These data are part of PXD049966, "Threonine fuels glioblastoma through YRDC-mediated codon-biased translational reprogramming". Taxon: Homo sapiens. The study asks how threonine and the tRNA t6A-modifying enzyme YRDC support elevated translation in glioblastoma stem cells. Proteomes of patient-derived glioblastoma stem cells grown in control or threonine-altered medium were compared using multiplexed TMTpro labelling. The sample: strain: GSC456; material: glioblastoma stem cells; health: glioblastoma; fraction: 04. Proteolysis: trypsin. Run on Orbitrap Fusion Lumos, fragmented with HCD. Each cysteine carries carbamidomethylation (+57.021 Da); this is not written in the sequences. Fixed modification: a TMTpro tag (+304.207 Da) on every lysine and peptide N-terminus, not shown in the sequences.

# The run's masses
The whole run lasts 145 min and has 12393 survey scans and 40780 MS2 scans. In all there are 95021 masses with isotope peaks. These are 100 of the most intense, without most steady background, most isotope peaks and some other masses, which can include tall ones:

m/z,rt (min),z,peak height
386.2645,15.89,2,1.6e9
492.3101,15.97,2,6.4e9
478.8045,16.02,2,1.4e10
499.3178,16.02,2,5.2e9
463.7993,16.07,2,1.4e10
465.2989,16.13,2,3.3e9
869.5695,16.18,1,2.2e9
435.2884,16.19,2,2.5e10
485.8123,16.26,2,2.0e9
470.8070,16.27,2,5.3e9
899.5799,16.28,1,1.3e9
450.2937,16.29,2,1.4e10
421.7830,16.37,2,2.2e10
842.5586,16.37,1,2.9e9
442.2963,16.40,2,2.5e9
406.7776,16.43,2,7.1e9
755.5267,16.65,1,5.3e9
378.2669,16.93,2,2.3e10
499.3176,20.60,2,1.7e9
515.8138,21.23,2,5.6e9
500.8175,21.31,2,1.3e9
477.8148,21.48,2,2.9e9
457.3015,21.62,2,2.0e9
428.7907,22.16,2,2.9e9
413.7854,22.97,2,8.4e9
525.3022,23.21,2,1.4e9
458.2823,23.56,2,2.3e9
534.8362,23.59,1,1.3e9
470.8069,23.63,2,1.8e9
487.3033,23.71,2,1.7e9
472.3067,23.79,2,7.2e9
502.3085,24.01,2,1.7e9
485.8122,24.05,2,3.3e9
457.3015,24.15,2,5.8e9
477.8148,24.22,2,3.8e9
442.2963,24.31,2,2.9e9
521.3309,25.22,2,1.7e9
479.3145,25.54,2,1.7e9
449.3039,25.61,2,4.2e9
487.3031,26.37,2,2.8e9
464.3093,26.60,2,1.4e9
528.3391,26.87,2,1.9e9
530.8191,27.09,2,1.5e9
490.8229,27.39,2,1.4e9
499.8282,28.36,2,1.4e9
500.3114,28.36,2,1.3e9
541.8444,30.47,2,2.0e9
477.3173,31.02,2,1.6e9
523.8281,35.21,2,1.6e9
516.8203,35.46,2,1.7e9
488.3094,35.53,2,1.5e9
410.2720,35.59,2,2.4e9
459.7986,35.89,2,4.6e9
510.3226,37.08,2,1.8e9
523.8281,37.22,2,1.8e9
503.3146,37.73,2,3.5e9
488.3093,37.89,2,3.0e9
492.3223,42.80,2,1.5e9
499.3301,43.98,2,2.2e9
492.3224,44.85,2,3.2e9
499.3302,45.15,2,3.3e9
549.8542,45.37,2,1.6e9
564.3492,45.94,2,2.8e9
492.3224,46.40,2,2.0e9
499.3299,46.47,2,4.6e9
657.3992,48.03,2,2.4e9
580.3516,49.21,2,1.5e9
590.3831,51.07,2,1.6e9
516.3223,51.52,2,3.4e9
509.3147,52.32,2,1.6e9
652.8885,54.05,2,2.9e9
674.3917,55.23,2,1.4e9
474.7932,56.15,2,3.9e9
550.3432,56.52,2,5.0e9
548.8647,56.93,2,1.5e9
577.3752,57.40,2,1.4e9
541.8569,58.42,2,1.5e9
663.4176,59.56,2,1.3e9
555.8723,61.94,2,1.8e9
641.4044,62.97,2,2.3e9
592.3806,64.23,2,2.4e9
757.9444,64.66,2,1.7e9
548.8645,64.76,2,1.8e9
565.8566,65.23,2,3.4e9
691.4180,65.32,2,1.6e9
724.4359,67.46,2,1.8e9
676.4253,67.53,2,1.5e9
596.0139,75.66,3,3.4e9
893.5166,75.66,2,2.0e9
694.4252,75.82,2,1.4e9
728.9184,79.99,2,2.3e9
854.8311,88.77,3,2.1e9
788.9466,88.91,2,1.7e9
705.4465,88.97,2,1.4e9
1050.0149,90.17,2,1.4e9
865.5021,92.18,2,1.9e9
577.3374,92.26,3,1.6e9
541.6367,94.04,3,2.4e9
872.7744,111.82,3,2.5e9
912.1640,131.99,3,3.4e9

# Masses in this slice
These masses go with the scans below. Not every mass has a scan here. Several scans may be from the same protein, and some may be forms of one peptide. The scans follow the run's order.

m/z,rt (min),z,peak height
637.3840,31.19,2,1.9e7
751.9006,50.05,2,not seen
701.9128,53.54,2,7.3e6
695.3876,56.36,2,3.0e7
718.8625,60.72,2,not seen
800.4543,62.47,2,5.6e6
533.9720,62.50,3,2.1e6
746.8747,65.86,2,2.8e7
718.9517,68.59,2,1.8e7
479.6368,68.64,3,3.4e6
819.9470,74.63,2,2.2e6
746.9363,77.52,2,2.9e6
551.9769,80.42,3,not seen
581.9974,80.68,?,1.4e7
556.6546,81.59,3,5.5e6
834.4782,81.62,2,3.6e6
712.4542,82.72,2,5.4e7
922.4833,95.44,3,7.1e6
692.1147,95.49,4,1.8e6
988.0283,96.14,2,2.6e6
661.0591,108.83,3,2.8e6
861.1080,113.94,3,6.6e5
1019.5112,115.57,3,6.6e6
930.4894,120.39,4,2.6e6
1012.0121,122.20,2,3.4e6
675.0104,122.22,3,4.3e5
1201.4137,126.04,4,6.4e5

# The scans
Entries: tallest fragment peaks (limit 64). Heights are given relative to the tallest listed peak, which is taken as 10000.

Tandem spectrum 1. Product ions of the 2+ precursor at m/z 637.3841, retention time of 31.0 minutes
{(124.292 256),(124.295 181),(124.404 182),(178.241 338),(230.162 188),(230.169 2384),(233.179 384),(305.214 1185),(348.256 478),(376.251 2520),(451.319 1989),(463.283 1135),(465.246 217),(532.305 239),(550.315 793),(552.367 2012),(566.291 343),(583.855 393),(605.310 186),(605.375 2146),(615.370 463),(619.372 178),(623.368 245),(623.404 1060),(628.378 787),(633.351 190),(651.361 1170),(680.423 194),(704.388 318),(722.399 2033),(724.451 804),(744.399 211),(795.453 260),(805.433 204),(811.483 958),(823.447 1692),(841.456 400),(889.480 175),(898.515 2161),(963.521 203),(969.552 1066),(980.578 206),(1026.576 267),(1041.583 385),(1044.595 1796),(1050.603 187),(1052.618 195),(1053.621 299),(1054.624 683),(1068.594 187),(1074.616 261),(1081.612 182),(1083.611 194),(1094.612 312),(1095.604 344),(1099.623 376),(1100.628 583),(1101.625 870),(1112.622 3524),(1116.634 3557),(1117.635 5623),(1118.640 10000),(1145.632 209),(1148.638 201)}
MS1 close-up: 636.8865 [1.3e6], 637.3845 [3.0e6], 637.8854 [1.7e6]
Interpreted peaks: y1 +K (451.319) | y2 +T (552.367) | y3 +A (623.404) | y4 +T (724.451) | y5 +S (811.483) | y6 +S (898.515) | b1 +A (376.251) | b2 +S (463.283) | b3 +S (550.315) | b4 +T (651.361) | b5 +A (722.399) | b6 +T (823.447) | b3-H2O (532.305) | b4-H2O (633.351) | b5-H2O (704.388) | b6-H2O (805.433) | a1 (348.256) | a4 (623.368) | a6 (795.453) | precursor-H2O 2+ (628.378) | tag ion (305.214)
Proposed sequence: ASSTATK, 0.99
Protein: Isoform 2 of U4/U6 small nuclear ribonucleoprotein Prp4 (PRPF4, O43172-2)

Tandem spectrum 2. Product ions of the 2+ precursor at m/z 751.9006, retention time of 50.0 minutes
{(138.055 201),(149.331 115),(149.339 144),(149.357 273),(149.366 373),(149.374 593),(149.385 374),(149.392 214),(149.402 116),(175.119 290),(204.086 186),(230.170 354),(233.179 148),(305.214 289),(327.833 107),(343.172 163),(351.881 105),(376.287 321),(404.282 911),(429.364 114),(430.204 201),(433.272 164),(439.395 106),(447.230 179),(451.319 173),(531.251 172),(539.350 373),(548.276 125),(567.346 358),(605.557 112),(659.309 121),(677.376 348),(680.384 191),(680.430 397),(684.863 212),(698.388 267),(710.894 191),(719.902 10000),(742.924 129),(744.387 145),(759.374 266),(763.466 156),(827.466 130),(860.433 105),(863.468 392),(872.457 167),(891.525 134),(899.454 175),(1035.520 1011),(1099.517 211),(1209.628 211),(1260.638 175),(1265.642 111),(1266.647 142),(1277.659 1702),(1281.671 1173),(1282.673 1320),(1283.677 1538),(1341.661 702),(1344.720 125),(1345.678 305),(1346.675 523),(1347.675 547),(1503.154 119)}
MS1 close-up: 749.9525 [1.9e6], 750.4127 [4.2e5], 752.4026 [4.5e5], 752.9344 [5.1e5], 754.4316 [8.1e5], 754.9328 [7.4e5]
Interpreted peaks: y1 +R (175.119) | y4 +SGQ (447.230) | y5 +T (548.276) | y9 (1099.517) | b1 +V (404.282) | b2 +Y (567.346) | b3 +L (680.430) | b4 +M[Oxidation] (827.466) | y3-NH3 (343.172) | y4-NH3 (430.204) | y5-NH3 (531.251) | y6-NH3 (659.309) | y7-CH4SO (759.374) | y8-CH4SO (872.457) | y9-CH4SO (1035.520) | b4-CH4SO (763.466) | b5-CH4SO (891.525) | a1 (376.287) | a2 (539.350) | precursor-CH4SO 2+ (719.902) | tag ion (305.214)
Proposed sequence: VYLM[Oxidation]QTSGQR, 0.90
Protein: ATP-binding cassette sub-family B member 10, mitochondrial (ABCB10, Q9NRK6)

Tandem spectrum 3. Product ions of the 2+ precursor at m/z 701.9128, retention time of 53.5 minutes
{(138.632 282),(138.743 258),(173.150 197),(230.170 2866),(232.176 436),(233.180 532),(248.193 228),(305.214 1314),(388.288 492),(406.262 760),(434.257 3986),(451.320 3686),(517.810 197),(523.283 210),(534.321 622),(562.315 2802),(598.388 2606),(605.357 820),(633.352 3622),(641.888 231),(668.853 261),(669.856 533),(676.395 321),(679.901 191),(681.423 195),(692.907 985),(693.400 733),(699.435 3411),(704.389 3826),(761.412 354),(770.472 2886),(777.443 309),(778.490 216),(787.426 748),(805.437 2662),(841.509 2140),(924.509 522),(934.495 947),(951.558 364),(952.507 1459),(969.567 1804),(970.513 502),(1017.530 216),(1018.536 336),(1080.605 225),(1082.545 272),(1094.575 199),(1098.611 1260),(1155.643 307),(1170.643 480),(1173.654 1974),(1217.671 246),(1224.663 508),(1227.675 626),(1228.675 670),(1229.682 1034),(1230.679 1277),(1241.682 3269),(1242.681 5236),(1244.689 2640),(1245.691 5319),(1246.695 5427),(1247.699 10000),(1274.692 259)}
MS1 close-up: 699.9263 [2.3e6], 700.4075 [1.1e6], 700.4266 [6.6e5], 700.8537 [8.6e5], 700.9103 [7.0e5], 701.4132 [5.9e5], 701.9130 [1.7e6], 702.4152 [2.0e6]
Interpreted peaks: y1 +K (451.320) | y2 +F (598.388) | y3 +T (699.435) | y4 +A (770.472) | y5 +A (841.509) | y6 +Q (969.567) | b1 +E (434.257) | b2 +Q (562.315) | b3 +A (633.352) | b4 +A (704.389) | b5 +T (805.437) | b6 +F (952.507) | y3-H2O (681.423) | y6-H2O (951.558) | b5-H2O (787.426) | b6-H2O (934.495) | a1 (406.262) | a2 (534.321) | a3 (605.357) | a4 (676.395) | a5 (777.443) | a6 (924.509) | precursor-H2O 2+ (692.907) | precursor-NH3 2+ (693.400) | tag ion (305.214)
Proposed sequence: EQAATFK, 0.99
Protein: ATP-dependent RNA helicase DHX29 (DHX29, Q7Z478)

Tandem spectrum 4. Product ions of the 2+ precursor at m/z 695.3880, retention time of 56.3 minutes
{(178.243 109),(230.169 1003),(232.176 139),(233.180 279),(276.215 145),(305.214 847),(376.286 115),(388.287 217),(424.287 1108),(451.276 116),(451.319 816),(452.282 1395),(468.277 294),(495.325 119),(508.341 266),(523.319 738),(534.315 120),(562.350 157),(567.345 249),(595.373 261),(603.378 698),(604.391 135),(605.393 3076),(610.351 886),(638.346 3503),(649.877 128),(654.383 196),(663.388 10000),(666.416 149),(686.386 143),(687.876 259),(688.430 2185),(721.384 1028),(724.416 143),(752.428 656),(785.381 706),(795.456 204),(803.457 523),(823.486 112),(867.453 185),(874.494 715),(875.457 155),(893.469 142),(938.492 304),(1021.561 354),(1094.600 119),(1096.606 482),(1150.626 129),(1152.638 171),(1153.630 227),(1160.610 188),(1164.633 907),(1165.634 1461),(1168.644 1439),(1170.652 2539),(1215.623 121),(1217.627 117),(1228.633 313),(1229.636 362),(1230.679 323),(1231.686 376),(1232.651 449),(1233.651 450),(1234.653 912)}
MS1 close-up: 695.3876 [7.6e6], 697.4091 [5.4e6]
Interpreted peaks: y1 +K (451.319) | y2 +G (508.341) | y3 +P (605.393) | y4 +M[Oxidation] (752.428) | y5 +D (867.453) | y6 +A (938.492) | b1 +F (452.282) | b2 +A (523.319) | b3 +D (638.346) | b4 +M[Oxidation] (785.381) | y4-CH4SO (688.430) | y5-CH4SO (803.457) | y6-CH4SO (874.494) | b4-CH4SO (721.384) | b6-CH4SO (875.457) | a1 (424.287) | a2 (495.325) | a3 (610.351) | precursor-CH4SO 2+ (663.388) | precursor-H2O 2+ (686.386) | tag ion (305.214)
Proposed sequence: FADM[Oxidation]PGK, 0.99
Protein: WW domain-binding protein 11 (WBP11, Q9Y2W2)

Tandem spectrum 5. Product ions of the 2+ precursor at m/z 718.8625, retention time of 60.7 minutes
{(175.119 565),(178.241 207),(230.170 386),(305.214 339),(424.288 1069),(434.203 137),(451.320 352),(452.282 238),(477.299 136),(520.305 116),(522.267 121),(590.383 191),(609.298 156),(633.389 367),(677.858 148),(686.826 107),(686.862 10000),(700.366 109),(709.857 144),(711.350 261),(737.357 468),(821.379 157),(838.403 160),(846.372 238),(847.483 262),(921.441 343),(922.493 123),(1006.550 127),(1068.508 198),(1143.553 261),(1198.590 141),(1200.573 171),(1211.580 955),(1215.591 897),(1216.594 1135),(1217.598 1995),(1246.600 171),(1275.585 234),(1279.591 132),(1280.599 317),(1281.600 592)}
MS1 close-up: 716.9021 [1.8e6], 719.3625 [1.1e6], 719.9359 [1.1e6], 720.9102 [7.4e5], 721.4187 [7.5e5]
Interpreted peaks: y1 +R (175.119) | y4 +AFE (522.267) | y5 +S (609.298) | y6 +Q (737.357) | y7 +T (838.403) | b1 +F (452.282) | b3 +M[Oxidation]T (700.366) | y3-NH3 (434.203) | y7-NH3 (821.379) | y8-CH4SO (921.441) | b6-CH4SO (922.493) | a1 (424.288) | precursor-CH4SO 2+ (686.862) | precursor-H2O 2+ (709.857) | tag ion (305.214)
Proposed sequence: FM[Oxidation]TQSAFER, 0.90
Protein: Protein TANC1 (TANC1, Q9C0D5)

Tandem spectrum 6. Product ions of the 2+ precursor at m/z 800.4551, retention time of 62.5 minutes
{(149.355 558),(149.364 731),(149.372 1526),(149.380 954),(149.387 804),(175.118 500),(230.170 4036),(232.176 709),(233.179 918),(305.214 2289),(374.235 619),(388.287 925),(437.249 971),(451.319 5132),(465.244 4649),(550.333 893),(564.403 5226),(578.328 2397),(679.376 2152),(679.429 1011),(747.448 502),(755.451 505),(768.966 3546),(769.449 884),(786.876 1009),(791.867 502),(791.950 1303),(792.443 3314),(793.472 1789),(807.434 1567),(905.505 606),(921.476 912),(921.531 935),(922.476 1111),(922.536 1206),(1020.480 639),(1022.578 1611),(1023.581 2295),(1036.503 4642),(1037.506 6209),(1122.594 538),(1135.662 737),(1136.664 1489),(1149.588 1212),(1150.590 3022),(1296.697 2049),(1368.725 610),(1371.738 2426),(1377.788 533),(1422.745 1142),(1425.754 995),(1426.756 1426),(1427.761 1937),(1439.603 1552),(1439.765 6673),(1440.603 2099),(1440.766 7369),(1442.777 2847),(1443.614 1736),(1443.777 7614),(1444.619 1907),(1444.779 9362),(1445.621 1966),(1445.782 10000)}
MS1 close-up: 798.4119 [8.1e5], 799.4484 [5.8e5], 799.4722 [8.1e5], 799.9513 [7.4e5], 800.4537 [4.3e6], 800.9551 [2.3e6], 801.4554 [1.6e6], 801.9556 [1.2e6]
Interpreted peaks: y1 +K (451.319) | y2 +L (564.403) | y3 +D (679.429) | y4 +N (793.472) | y5 +Q (921.531) | y6 +T (1022.578) | y7 +L (1135.662) | b1 +C (465.244) | b2 +L (578.328) | b3 +T (679.376) | b4 +Q (807.434) | b5 +N (921.476) | b6 +D (1036.503) | b7 +L (1149.588) | a1 (437.249) | a2 (550.333) | tag ion (305.214)
Proposed sequence: CLTQNDLK, 0.99
Protein: Rho-associated protein kinase 2 (ROCK2, O75116)

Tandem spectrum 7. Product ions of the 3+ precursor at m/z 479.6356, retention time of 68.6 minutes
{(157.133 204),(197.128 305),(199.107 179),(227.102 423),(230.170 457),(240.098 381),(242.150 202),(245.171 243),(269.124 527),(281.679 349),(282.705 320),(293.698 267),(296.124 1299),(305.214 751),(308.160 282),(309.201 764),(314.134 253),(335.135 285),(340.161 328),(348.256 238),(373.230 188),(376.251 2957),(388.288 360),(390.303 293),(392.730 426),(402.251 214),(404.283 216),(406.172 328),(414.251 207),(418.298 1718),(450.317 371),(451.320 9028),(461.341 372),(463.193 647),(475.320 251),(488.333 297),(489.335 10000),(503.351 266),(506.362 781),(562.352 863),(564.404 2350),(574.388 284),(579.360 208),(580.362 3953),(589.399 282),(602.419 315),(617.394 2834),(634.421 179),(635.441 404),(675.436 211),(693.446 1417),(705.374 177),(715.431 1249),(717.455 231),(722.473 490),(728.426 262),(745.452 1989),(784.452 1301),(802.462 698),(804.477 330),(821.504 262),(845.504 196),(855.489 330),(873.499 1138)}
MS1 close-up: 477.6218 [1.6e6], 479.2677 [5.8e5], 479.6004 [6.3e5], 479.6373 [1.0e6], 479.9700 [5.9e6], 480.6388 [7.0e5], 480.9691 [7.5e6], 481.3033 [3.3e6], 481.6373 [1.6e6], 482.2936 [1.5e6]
Interpreted peaks: y1 +K (451.320) | y2 +I (564.404) | y2 2+ (282.705) | y3 +A (635.441) | y4 +S (722.473) | b1 +I (418.298) | b2 +A (489.335) | b4 +PE (715.431) | b5 +S (802.462) | b6 +A (873.499) | b5-H2O (784.452) | b6-H2O (855.489) | a1 (390.303) | a2 (461.341) | a6 (845.504) | int. PE-CO (199.107) | int. PE (227.102) | int. PES-H2O (296.124) | int. PES (314.134) | tag ion (305.214)
Proposed sequence: IAPESAIK, 0.99
Protein: Mitochondrial adenyl nucleotide antiporter SLC25A25 (SLC25A25, Q6KCM7) (or a close relative)

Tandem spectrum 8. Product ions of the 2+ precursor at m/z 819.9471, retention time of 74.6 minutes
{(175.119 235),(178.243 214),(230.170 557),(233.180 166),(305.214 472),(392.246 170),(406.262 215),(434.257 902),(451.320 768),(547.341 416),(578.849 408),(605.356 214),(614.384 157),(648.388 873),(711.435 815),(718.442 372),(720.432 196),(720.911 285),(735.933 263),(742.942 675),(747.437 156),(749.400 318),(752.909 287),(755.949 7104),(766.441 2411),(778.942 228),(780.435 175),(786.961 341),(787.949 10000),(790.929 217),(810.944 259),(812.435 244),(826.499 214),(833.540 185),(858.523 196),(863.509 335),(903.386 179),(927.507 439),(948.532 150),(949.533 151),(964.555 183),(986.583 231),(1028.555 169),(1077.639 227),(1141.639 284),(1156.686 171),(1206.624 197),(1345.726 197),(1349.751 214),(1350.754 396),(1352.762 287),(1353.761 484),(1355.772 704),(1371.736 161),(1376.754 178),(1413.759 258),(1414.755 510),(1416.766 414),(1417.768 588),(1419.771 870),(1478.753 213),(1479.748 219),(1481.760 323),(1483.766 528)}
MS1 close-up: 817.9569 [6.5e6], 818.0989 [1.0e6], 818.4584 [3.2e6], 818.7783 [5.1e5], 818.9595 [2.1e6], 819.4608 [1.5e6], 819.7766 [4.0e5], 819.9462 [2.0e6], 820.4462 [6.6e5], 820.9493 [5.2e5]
Interpreted peaks: y1 +R (175.119) | b1 +E (434.257) | b2 +L (547.341) | b3 +T (648.388) | b5 +PL (858.523) | b6 +Q (986.583) | y8-CH4SO (927.507) | y9-CH4SO (1028.555) | y10-CH4SO (1141.639) | a1 (406.262) | precursor-CH4SO 2+ (787.949) | precursor-H2O 2+ (810.944) | tag ion (305.214)
Proposed sequence: ELTPLQAM[Oxidation]M[Oxidation]LR, 0.90
Protein: WW domain-binding protein 11 (WBP11, Q9Y2W2)

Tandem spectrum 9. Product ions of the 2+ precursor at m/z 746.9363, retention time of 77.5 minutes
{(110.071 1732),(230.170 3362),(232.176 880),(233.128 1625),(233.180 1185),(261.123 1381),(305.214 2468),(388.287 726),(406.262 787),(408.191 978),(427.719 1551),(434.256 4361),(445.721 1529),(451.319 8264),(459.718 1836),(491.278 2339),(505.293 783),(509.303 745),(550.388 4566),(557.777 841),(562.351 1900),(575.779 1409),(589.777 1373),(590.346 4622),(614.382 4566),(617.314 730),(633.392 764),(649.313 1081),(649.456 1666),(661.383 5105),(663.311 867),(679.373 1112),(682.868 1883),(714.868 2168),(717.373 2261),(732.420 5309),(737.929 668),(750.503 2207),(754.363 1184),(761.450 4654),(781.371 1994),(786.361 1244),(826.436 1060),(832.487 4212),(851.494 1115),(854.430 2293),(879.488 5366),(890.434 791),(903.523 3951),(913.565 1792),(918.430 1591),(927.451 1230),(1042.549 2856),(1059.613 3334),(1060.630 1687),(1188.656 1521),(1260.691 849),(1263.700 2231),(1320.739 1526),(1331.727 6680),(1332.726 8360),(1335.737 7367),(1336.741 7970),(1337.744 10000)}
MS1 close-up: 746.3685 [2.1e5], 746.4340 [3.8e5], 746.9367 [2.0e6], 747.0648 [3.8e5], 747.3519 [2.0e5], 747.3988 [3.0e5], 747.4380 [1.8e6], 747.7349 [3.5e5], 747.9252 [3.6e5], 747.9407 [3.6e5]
Interpreted peaks: y1 +K (451.319) | y2 +Y (614.382) | y3 +F (761.450) | y4 +A (832.487) | y5 +A (903.523) | y7 +GV (1059.613) | b1 +E (434.256) | b2 +G (491.278) | b3 +V (590.346) | b4 +A (661.383) | b5 +A (732.420) | b6 +F (879.488) | b7 +Y (1042.549) | a1 (406.262) | a3 (562.351) | a4 (633.392) | a6 (851.494) | precursor-H2O 2+ (737.929) | tag ion (305.214)
Proposed sequence: EGVAAFYK, 0.99
Protein: Mitochondrial adenyl nucleotide antiporter SLC25A25 (SLC25A25, Q6KCM7)
Probably mixed in: EAM[Oxidation]EHPYFYTVVK (3+, m/z 746.73): b2 (505.293) | y2 (550.388) | y3 (649.456) | y4 (750.503) | b4 (781.371) | y5 (913.565) | b5 (918.430) | y6 (1060.630)

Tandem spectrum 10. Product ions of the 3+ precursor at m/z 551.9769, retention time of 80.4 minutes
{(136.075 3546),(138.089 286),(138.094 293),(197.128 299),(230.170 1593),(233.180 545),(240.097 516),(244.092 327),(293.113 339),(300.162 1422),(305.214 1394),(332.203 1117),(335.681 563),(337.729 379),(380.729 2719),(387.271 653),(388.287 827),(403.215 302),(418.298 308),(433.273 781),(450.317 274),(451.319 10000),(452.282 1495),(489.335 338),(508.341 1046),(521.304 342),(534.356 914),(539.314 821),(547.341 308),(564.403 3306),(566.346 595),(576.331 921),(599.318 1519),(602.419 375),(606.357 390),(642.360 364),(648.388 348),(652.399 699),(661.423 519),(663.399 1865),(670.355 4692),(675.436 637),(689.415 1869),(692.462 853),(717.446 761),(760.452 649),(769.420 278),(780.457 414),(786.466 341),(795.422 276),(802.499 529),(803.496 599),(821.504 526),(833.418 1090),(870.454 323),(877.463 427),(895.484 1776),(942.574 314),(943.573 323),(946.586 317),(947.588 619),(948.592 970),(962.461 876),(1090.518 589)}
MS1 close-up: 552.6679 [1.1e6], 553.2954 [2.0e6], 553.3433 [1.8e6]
Interpreted peaks: y1 +K (451.319) | y2 +I (564.403) | y3 +Q (692.462) | y4 +E (821.504) | b1 +F (452.282) | b2 +M[Oxidation] (599.318) | b3 +A (670.355) | b4 +Y (833.418) | b5 +E (962.461) | b6 +Q (1090.518) | y3-NH3 (675.436) | y4-H2O (803.496) | b3-CH4SO (606.357) | b4-CH4SO (769.420) | a3 (642.360) | int. YE (293.113) | Y immonium (136.075) | tag ion (305.214)
Proposed sequence: FM[Oxidation]AYEQIK, 0.99
Protein: Mitochondrial adenyl nucleotide antiporter SLC25A25 (SLC25A25, Q6KCM7) (or a close relative)

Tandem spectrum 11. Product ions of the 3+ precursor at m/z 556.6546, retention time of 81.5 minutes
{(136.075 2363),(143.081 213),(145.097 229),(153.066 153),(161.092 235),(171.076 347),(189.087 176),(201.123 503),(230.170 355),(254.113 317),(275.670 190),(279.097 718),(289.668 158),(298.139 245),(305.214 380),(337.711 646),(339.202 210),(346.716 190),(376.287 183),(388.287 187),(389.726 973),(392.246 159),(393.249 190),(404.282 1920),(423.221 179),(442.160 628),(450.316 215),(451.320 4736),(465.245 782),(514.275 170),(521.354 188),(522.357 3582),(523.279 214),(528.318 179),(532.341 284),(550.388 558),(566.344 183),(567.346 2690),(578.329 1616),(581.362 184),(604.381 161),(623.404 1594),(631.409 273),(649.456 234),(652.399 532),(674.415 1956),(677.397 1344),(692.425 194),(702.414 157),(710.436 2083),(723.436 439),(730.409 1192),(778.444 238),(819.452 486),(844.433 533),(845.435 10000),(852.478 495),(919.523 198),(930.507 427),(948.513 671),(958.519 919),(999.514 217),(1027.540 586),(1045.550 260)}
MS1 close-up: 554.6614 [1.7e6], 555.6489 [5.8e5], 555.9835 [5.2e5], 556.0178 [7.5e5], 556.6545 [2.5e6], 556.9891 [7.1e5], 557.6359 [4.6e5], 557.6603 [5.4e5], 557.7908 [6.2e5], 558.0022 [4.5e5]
Interpreted peaks: y1 +K (451.320) | y2 +A (522.357) | y3 +T (623.404) | y4 +S (710.436) | b1 +V (404.282) | b2 +Y (567.346) | b3 +Y (730.409) | b4 +D (845.435) | b5 +I (958.519) | b6 +S (1045.550) | y4-H2O (692.425) | y4-H2O 2+ (346.716) | b6-H2O (1027.540) | a1 (376.287) | a3 (702.414) | int. ST-CO (161.092) | int. ST-H2O (171.076) | int. ST (189.087) | int. IS (201.123) | int. YD (279.097) | int. YYD (442.160) | Y immonium (136.075) | tag ion (305.214)
Proposed sequence: VYYDISTAK, 0.99
Protein: Rho-associated protein kinase 2 (ROCK2, O75116)

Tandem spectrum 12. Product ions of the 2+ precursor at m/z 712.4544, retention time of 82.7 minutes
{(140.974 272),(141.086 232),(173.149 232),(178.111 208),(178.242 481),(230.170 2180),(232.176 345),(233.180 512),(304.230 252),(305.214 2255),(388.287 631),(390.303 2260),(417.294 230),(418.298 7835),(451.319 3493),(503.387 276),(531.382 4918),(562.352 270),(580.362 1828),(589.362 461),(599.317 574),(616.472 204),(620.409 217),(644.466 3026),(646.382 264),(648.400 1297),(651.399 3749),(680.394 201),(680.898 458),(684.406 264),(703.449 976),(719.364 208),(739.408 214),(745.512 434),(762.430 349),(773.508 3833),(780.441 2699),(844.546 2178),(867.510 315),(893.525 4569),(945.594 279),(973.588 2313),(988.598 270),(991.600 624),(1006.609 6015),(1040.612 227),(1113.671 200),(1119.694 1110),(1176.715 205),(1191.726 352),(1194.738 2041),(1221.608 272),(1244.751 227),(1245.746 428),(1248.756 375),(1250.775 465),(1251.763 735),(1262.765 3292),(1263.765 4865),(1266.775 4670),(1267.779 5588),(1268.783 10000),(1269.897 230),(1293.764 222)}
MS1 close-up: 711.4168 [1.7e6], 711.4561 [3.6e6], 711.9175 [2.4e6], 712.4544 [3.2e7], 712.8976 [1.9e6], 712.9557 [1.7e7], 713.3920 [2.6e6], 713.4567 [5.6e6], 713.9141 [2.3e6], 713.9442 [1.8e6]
Interpreted peaks: y1 +K (451.319) | y2 +E (580.362) | y3 +A (651.399) | y4 +E (780.441) | y5 +L (893.525) | y6 +L (1006.609) | b1 +L (418.298) | b2 +L (531.382) | b3 +L (644.466) | b4 +E (773.508) | b5 +A (844.546) | b6 +E (973.588) | y2-H2O (562.352) | y4-H2O (762.430) | y6-H2O (988.598) | a1 (390.303) | a2 (503.387) | a3 (616.472) | a4 (745.512) | a6 (945.594) | precursor-H2O 2+ (703.449) | tag ion (305.214)
Proposed sequence: LLLEAEK, 0.85; alternatively IILEAEK, 0.15
Protein: Rho-associated protein kinase 2 (ROCK2, O75116) (or a close relative)

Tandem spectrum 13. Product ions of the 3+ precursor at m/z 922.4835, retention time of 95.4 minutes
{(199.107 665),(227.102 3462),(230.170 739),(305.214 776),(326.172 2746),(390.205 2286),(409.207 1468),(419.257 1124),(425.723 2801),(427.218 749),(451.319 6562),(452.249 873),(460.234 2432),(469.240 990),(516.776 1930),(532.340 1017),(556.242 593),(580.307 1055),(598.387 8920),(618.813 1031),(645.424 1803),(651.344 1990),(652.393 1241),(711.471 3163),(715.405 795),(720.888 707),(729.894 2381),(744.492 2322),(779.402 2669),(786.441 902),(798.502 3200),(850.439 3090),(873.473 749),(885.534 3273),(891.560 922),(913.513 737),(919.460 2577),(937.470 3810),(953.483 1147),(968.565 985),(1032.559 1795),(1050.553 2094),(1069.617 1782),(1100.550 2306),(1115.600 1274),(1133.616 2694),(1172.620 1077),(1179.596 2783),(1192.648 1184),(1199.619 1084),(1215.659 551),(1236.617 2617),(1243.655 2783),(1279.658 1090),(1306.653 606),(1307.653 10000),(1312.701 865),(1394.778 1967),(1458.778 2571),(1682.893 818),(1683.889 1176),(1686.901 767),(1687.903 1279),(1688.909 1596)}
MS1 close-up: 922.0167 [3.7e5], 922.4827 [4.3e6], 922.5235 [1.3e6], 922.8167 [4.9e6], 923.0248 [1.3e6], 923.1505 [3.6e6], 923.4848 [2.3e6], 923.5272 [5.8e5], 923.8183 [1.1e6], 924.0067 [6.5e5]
Interpreted peaks: y1 +K (451.319) | y2 +F (598.387) | y3 +L (711.471) | y4 +S (798.502) | y5 +S (885.534) | y6 +M[Oxidation] (1032.559) | y7 +T (1133.616) | y10 +PEV (1458.778) | y10 2+ (729.894) | b1 +M[Oxidation] (452.249) | b2 +Q (580.307) | b3 +A (651.344) | b4 +Q (779.402) | b5 +A (850.439) | b6 +S (937.470) | b7 +I (1050.553) | b8 +E (1179.596) | b9 +G (1236.617) | b10 +A (1307.653) | y6-CH4SO (968.565) | y7-CH4SO (1069.617) | y7-H2O (1115.600) | y8-NH3 (1215.659) | y10-CH4SO (1394.778) | y10-H2O 2+ (720.888) | b4-CH4SO (715.405) | b5-CH4SO (786.441) | b6-CH4SO (873.473) | b6-H2O (919.460) | b9-CH4SO (1172.620) | b10-CH4SO (1243.655) | a10 (1279.658) | int. PE-CO (199.107) | int. PE (227.102) | int. PEV (326.172) | int. PEVT (427.218) | tag ion (305.214)
Proposed sequence: M[Oxidation]QAQASIEGAPEVTM[Oxidation]SSLFK, 0.99
Protein: Mitochondrial adenyl nucleotide antiporter SLC25A25 (SLC25A25, Q6KCM7)

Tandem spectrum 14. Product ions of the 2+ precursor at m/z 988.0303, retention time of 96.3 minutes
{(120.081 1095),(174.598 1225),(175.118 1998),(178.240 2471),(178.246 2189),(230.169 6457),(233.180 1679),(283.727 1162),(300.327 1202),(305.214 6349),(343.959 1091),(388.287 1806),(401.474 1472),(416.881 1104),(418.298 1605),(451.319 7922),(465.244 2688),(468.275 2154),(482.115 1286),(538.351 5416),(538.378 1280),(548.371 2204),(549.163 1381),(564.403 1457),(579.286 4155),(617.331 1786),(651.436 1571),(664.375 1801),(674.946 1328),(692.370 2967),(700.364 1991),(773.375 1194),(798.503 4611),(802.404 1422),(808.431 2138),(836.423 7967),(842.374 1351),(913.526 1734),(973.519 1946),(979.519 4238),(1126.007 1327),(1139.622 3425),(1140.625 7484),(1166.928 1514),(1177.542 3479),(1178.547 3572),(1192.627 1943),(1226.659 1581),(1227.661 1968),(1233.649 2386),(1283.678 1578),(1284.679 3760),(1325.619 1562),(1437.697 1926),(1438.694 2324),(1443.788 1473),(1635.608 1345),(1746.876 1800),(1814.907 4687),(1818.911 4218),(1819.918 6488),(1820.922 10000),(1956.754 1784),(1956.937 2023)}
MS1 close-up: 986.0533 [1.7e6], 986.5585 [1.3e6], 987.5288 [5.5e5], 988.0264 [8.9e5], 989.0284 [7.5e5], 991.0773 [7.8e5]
Interpreted peaks: y1 +K (451.319) | y2 +S (538.351) | y3 +L (651.436) | y4 +F (798.503) | y5 +D (913.526) | y7 +PE (1139.622) | y8 +S (1226.659) | y9 +G (1283.678) | b1 +C (465.244) | b2 +N (579.286) | b3 +L (692.370) | b5 +GS (836.423) | b8 +PED (1177.542) | b10 +FL (1437.697) | a3 (664.375) | a5 (808.431) | precursor-NH3 2+ (979.519) | F immonium (120.081) | tag ion (305.214) | b8 isotope (1178.547) | y8 isotope (1227.661) | b10 isotope (1438.694)
Proposed sequence: CNLGSPEDFLSK, 0.99
Protein: ATP-dependent RNA helicase DHX29 (DHX29, Q7Z478)

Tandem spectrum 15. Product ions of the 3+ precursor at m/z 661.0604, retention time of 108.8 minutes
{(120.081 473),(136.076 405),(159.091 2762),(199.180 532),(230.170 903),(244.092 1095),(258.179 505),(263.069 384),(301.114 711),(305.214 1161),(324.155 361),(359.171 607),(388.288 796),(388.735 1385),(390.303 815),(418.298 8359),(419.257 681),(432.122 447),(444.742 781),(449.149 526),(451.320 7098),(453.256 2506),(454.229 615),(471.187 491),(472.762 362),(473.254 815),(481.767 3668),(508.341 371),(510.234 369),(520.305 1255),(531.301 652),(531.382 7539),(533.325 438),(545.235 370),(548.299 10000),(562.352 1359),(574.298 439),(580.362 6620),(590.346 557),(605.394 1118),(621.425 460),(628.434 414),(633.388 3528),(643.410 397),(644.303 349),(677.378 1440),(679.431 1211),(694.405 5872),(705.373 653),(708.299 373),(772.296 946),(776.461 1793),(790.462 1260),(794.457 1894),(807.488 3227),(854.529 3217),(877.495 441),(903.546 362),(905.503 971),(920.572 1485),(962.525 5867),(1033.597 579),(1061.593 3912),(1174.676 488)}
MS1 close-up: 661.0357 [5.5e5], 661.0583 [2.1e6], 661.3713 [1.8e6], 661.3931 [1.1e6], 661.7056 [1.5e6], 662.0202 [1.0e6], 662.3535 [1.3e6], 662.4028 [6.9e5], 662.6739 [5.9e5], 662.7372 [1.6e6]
Interpreted peaks: y1 +K (451.320) | y2 +E (580.362) | y3 +N (694.405) | y4 +L (807.488) | y5 +I (920.572) | b1 +L (418.298) | b4 +PFN (776.461) | b5 +E (905.503) | b6 +G (962.525) | b7 +V (1061.593) | b8 +I (1174.676) | y2-H2O (562.352) | y3-NH3 (677.378) | y4-NH3 (790.462) | y5-NH3 (903.546) | a1 (390.303) | a7 (1033.597) | int. NE (244.092) | int. NEG (301.114) | int. PFN (359.171) | int. PFNEG (545.235) | int. PFNEGV (644.303) | F immonium (120.081) | tag ion (305.214)
Proposed sequence: LPFNEGVILNEK, 0.99
Protein: ATP-binding cassette sub-family B member 10, mitochondrial (ABCB10, Q9NRK6)
Probably mixed in: LLPPEWM[Oxidation]DVEK (3+, m/z 661.04): b2 (531.382) | b3 (628.434) | y3 (679.431) | y4 (794.457) | b5 (854.529)

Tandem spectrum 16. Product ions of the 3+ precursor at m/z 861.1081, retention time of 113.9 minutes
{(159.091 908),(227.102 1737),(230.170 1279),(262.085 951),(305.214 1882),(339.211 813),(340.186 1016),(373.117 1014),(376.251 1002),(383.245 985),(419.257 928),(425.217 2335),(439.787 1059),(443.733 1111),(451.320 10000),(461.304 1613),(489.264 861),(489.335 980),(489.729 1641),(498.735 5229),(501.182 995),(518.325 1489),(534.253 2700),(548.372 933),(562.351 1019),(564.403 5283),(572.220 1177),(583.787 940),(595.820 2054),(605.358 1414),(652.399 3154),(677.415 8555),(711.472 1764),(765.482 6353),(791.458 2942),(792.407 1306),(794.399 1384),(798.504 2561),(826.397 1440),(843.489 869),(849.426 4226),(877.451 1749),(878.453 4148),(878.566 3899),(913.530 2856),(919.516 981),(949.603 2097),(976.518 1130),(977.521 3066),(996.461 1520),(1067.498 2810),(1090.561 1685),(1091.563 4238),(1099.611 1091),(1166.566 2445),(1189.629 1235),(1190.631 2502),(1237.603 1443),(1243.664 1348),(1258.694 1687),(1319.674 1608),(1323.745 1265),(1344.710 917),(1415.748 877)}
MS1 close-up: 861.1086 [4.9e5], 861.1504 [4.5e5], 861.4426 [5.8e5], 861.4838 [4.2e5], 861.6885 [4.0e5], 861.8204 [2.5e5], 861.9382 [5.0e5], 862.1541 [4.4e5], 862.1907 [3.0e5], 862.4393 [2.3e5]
Interpreted peaks: y1 +K (451.320) | y2 +L (564.403) | y3 +F (711.472) | y4 +S (798.504) | y5 +D (913.530) | y6 +W (1099.611) | y8 +GS (1243.664) | y9 +T (1344.710) | y10 +A (1415.748) | b2 +GV (461.304) | b3 +T (562.351) | b5 +DD (792.407) | b6 +G (849.426) | b7 +M[Oxidation] (996.461) | b8 +A (1067.498) | b9 +V (1166.566) | b10 +A (1237.603) | W immonium (159.091) | tag ion (305.214)
Proposed sequence: GVTDDGM[Oxidation]AVATGSWDSFLK, 0.99
Protein: Guanine nucleotide-binding protein G(I)/G(S)/G(T) subunit beta-2 (GNB2, P62879) (or a close relative)

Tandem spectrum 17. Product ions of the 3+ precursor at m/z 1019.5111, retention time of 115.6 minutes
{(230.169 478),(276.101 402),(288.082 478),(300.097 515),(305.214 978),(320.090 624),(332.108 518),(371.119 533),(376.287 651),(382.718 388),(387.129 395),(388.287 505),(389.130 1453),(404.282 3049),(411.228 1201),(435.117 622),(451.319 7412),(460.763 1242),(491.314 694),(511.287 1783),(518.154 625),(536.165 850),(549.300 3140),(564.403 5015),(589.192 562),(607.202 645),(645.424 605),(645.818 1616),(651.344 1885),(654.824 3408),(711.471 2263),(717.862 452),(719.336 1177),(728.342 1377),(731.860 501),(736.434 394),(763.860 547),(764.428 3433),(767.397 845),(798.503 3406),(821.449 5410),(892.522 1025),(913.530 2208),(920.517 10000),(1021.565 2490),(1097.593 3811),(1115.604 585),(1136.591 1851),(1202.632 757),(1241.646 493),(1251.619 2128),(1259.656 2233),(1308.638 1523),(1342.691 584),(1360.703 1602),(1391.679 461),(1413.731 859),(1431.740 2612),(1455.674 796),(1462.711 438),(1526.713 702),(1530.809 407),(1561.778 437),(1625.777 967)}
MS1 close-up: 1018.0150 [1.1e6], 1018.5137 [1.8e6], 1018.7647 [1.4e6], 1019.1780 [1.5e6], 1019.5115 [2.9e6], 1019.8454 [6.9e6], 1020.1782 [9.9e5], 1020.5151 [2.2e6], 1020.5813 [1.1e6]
Relative to scan 16, this peptide measures about 475.21 Da heavier. Shared peaks include scan 16's y1, y2, y3, y4 and y5.
Interpreted peaks: y1 +K (451.319) | y2 +L (564.403) | y3 +F (711.471) | y4 +S (798.503) | y5 +D (913.530) | y6 +W[Oxidation] (1115.604) | y7 +S (1202.632) | y8 +G (1259.656) | y9 +T (1360.703) | y10 +A (1431.740) | y11 +V (1530.809) | b1 +V (404.282) | b2 +S (491.314) | b3 +C (651.344) | b4 +L (764.428) | b5 +G (821.449) | b6 +V (920.517) | b7 +T (1021.565) | b8 +D (1136.591) | b9 +D (1251.619) | b10 +G (1308.638) | b11 +M[Oxidation] (1455.674) | b12 +A (1526.713) | b13 +V (1625.777) | y6-H2O (1097.593) | y6-H2O 2+ (549.300) | y8-H2O (1241.646) | y9-H2O (1342.691) | y10-H2O (1413.731) | b11-CH4SO (1391.679) | b12-CH4SO (1462.711) | b13-CH4SO (1561.778) | a1 (376.287) | a4 (736.434) | a6 (892.522) | int. GM[Oxidation]A (276.101) | int. DDG (288.082) | int. DGM[Oxidation] (320.090) | int. TDD (332.108) | int. TDDG (389.130) | int. DDGM[Oxidation] (435.117) | tag ion (305.214)
Proposed sequence: VSCLGVTDDGM[Oxidation]AVATGSW[Oxidation]DSFLK, 0.90
Protein: Guanine nucleotide-binding protein G(I)/G(S)/G(T) subunit beta-2 (GNB2, P62879) (or a close relative)

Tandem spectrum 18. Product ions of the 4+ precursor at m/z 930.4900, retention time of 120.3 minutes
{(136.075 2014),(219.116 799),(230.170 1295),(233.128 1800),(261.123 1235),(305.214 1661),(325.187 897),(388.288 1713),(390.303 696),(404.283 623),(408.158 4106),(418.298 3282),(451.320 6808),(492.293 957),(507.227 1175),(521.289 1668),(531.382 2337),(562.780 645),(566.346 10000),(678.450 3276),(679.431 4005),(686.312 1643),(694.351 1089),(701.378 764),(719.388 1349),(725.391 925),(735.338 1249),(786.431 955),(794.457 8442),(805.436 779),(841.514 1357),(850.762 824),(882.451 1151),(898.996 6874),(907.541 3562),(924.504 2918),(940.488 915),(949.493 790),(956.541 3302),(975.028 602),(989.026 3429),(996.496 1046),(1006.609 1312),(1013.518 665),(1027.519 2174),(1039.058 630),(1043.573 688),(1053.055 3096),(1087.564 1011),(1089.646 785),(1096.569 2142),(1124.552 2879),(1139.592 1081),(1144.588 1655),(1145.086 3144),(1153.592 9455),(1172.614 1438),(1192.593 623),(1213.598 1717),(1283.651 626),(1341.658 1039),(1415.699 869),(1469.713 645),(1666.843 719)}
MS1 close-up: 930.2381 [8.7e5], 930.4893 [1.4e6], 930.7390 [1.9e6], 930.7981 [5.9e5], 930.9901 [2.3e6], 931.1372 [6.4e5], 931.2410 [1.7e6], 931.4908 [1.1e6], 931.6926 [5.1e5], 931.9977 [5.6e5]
Interpreted peaks: y1 +K (451.320) | y2 +D (566.346) | y3 +I (679.431) | y4 +D (794.457) | y5 +L (907.541) | y6 +V (1006.609) | b1 +I (418.298) | b2 +L (531.382) | b3 +F (678.450) | b4 +Y (841.514) | b5 +D (956.541) | b6 +S (1043.573) | b7 +E (1172.614) | b9 +QD (1415.699) | b10 2+ +K (924.504) | b11 2+ +E (989.026) | b12 2+ +Q (1053.055) | b13 2+ +S (1096.569) | b14 2+ +N (1153.592) | b16 2+ +PY (1283.651) | y7-CH4SO (1089.646) | b13-H2O 2+ (1087.564) | b14-H2O 2+ (1144.588) | b14-NH3 2+ (1145.086) | a1 (390.303) | int. PY-CO (233.128) | int. PY (261.123) | int. PYM[Oxidation] (408.158) | int. PYM[Oxidation]V (507.227) | int. PYM[Oxidation]VLD (735.338) | int. EQDK (805.436) | Y immonium (136.075) | tag ion (305.214)
Proposed sequence: ILFYDSEQDKEQSNPYM[Oxidation]VLDIDK, 0.99
Protein: Rho-associated protein kinase 2 (ROCK2, O75116)

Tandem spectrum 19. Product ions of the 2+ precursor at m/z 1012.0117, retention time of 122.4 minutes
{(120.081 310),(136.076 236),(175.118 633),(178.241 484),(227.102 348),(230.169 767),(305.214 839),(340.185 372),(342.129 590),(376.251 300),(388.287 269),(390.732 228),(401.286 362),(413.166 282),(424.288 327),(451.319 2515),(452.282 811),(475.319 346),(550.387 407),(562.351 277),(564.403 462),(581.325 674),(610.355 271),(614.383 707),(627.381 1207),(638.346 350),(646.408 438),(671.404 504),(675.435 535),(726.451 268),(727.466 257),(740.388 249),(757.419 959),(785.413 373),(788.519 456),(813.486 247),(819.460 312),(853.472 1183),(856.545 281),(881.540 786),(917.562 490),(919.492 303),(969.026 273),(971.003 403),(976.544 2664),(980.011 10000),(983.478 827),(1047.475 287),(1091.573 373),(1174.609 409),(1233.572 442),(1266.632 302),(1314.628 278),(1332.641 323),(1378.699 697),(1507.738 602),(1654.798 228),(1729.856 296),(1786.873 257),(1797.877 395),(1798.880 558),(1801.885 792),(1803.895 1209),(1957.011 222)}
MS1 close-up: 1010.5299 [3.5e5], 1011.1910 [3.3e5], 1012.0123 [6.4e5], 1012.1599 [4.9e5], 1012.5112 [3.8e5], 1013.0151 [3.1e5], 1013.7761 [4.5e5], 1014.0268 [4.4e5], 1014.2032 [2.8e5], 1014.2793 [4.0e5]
Interpreted peaks: y1 +R (175.118) | y3 +IL (401.286) | y5 +PE (627.381) | y6 +V (726.451) | y7 +S (813.486) | y8 +Y (976.544) | y9 +D (1091.573) | b1 +F (452.282) | b2 +E (581.325) | b3 +G (638.346) | b4 +F (785.413) | b6 +M[Oxidation]D (1047.475) | y10-CH4SO (1174.609) | y12-CH4SO (1378.699) | y13-CH4SO (1507.738) | b6-CH4SO (983.478) | b8-CH4SO (1233.572) | b9-CH4SO (1332.641) | a1 (424.288) | a3 (610.355) | a4 (757.419) | precursor-CH4SO 2+ (980.011) | int. PEI (340.185) | F immonium (120.081) | Y immonium (136.076) | tag ion (305.214)
Proposed sequence: FEGFM[Oxidation]DYSVPEILR, 0.99
Protein: ATP-dependent RNA helicase DHX29 (DHX29, Q7Z478)

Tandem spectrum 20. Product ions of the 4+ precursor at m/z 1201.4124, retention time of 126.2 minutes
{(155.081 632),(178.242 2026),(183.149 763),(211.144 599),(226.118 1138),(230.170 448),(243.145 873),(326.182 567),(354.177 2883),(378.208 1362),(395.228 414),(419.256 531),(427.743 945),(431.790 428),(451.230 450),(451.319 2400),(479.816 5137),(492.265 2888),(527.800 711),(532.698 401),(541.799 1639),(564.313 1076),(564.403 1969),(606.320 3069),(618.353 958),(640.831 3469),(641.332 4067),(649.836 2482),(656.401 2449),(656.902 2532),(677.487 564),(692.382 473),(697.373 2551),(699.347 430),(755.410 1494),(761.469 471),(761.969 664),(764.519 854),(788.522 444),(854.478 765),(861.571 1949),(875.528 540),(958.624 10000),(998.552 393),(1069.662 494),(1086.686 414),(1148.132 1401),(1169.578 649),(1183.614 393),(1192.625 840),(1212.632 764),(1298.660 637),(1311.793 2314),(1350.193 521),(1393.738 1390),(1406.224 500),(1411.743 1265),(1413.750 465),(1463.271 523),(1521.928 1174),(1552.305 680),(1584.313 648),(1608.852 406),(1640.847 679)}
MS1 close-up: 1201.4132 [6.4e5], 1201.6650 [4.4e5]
Interpreted peaks: y1 +K (451.319) | y2 +L (564.403) | y3 +I (677.487) | y4 +S (764.519) | y5 +P (861.571) | y6 +P (958.624) | y6 2+ (479.816) | y7 +Q (1086.686) | y10 +PGA (1311.793) | y10 2+ (656.401) | y12 +PL (1521.928) | y12 2+ (761.469) | y14 2+ +DI (875.528) | b1 +N (419.256) | b3 +AQ (618.353) | b4 +H (755.410) | b4 2+ (378.208) | b5 +V (854.478) | b5 2+ (427.743) | b6 2+ +E (492.265) | b7 2+ +V (541.799) | b8 2+ +E (606.320) | b9 +S (1298.660) | b9 2+ (649.836) | b10 +I (1411.743) | y7-NH3 (1069.662) | b9-H2O 2+ (640.831) | b10-H2O (1393.738) | b10-H2O 2+ (697.373) | int. PG (155.081) | int. IP-CO (183.149) | int. IP (211.144) | int. QP (226.118) | int. PGAQ (354.177) | int. PPSI (395.228) | int. PGAQP (451.230) | int. PLPGAQ (564.313) | b9-H2O 2+ isotope (641.332) | y10 2+ isotope (656.902) | y12 2+ isotope (761.969)
Proposed sequence: NAQHVEVESIPLPDM[Oxidation]PHAPSNILIQDIPLPGAQPPSILK via the M+2 peak, 0.50; alternatively NAQHVEVESIPLPDM[Oxidation]PHAPSN[Deamidated]ILIQDIPLPGAQPPSILK via the M+1 peak, 0.40
Protein: WW domain-binding protein 11 (WBP11, Q9Y2W2)

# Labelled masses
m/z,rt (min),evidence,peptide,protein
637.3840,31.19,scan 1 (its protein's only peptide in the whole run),ASSTATK,PRPF4 (rests on one peptide)
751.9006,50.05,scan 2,VYLM[Oxidation]QTSGQR,ABCB10
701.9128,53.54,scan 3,EQAATFK,DHX29
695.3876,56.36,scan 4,FADM[Oxidation]PGK,WBP11
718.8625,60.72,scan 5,FM[Oxidation]TQSAFER,TANC1
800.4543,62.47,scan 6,CLTQNDLK,ROCK2
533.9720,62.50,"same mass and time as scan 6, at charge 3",CLTQNDLK,ROCK2
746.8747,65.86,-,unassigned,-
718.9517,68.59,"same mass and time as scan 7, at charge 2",IAPESAIK,SLC25A25 (or a close relative)
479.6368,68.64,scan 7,IAPESAIK,SLC25A25 (or a close relative)
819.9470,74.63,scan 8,ELTPLQAM[Oxidation]M[Oxidation]LR,WBP11
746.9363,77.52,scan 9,EGVAAFYK,SLC25A25
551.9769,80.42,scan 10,FM[Oxidation]AYEQIK,SLC25A25 (or a close relative)
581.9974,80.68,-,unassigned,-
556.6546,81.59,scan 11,VYYDISTAK,ROCK2
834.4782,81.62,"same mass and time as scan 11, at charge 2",VYYDISTAK,ROCK2
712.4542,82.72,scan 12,LLLEAEK,ROCK2 (or a close relative)
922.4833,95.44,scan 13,M[Oxidation]QAQASIEGAPEVTM[Oxidation]SSLFK,SLC25A25
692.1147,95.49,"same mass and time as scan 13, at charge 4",M[Oxidation]QAQASIEGAPEVTM[Oxidation]SSLFK,SLC25A25
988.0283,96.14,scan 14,CNLGSPEDFLSK,DHX29
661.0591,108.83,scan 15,LPFNEGVILNEK,ABCB10
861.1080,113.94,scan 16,GVTDDGM[Oxidation]AVATGSWDSFLK,GNB2 (or a close relative)
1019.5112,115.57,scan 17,VSCLGVTDDGM[Oxidation]AVATGSW[Oxidation]DSFLK,GNB2 (or a close relative)
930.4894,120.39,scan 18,ILFYDSEQDKEQSNPYM[Oxidation]VLDIDK,ROCK2
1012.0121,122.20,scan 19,FEGFM[Oxidation]DYSVPEILR,DHX29
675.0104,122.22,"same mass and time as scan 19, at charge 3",FEGFM[Oxidation]DYSVPEILR,DHX29
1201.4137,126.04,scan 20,NAQHVEVESIPLPDM[Oxidation]PHAPSNILIQDIPLPGAQPPSILK via the M+2 peak (uncertain),WBP11

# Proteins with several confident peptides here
- Scans 2 and 15: 2 peptides of ATP-binding cassette sub-family B member 10, mitochondrial (ABCB10, Q9NRK6). These scans cover residues 233-242 and 475-486 of its 738 residues.
- Scans 3, 14 and 19: 3 peptides of ATP-dependent RNA helicase DHX29 (DHX29, Q7Z478). These scans cover residues 276-282, 999-1012 and 1025-1036 of its 1369 residues.
- Scans 4, 8 and 20: 3 peptides of WW domain-binding protein 11 (WBP11, Q9Y2W2). These scans cover residues 130-168, 310-316 and 326-336 of its 641 residues.
- Scans 6, 11, 12 and 18: 4 peptides of Rho-associated protein kinase 2 (ROCK2, O75116). These scans cover residues 753-759, 804-811, 1182-1204 and 1317-1325 of its 1388 residues. 1 of the peptides could also come from a close relative.
- Scans 7, 9, 10 and 13: 4 peptides of Mitochondrial adenyl nucleotide antiporter SLC25A25 (SLC25A25, Q6KCM7). These scans cover residues 253-268, 330-337 and 405-424 of its 469 residues. 2 of the peptides could also come from a close relative.
- Scans 16 and 17: 2 peptides of Guanine nucleotide-binding protein G(I)/G(S)/G(T) subunit beta-2 (GNB2, P62879). These scans cover residues 315-337 of its 340 residues. Each could also come from a close relative.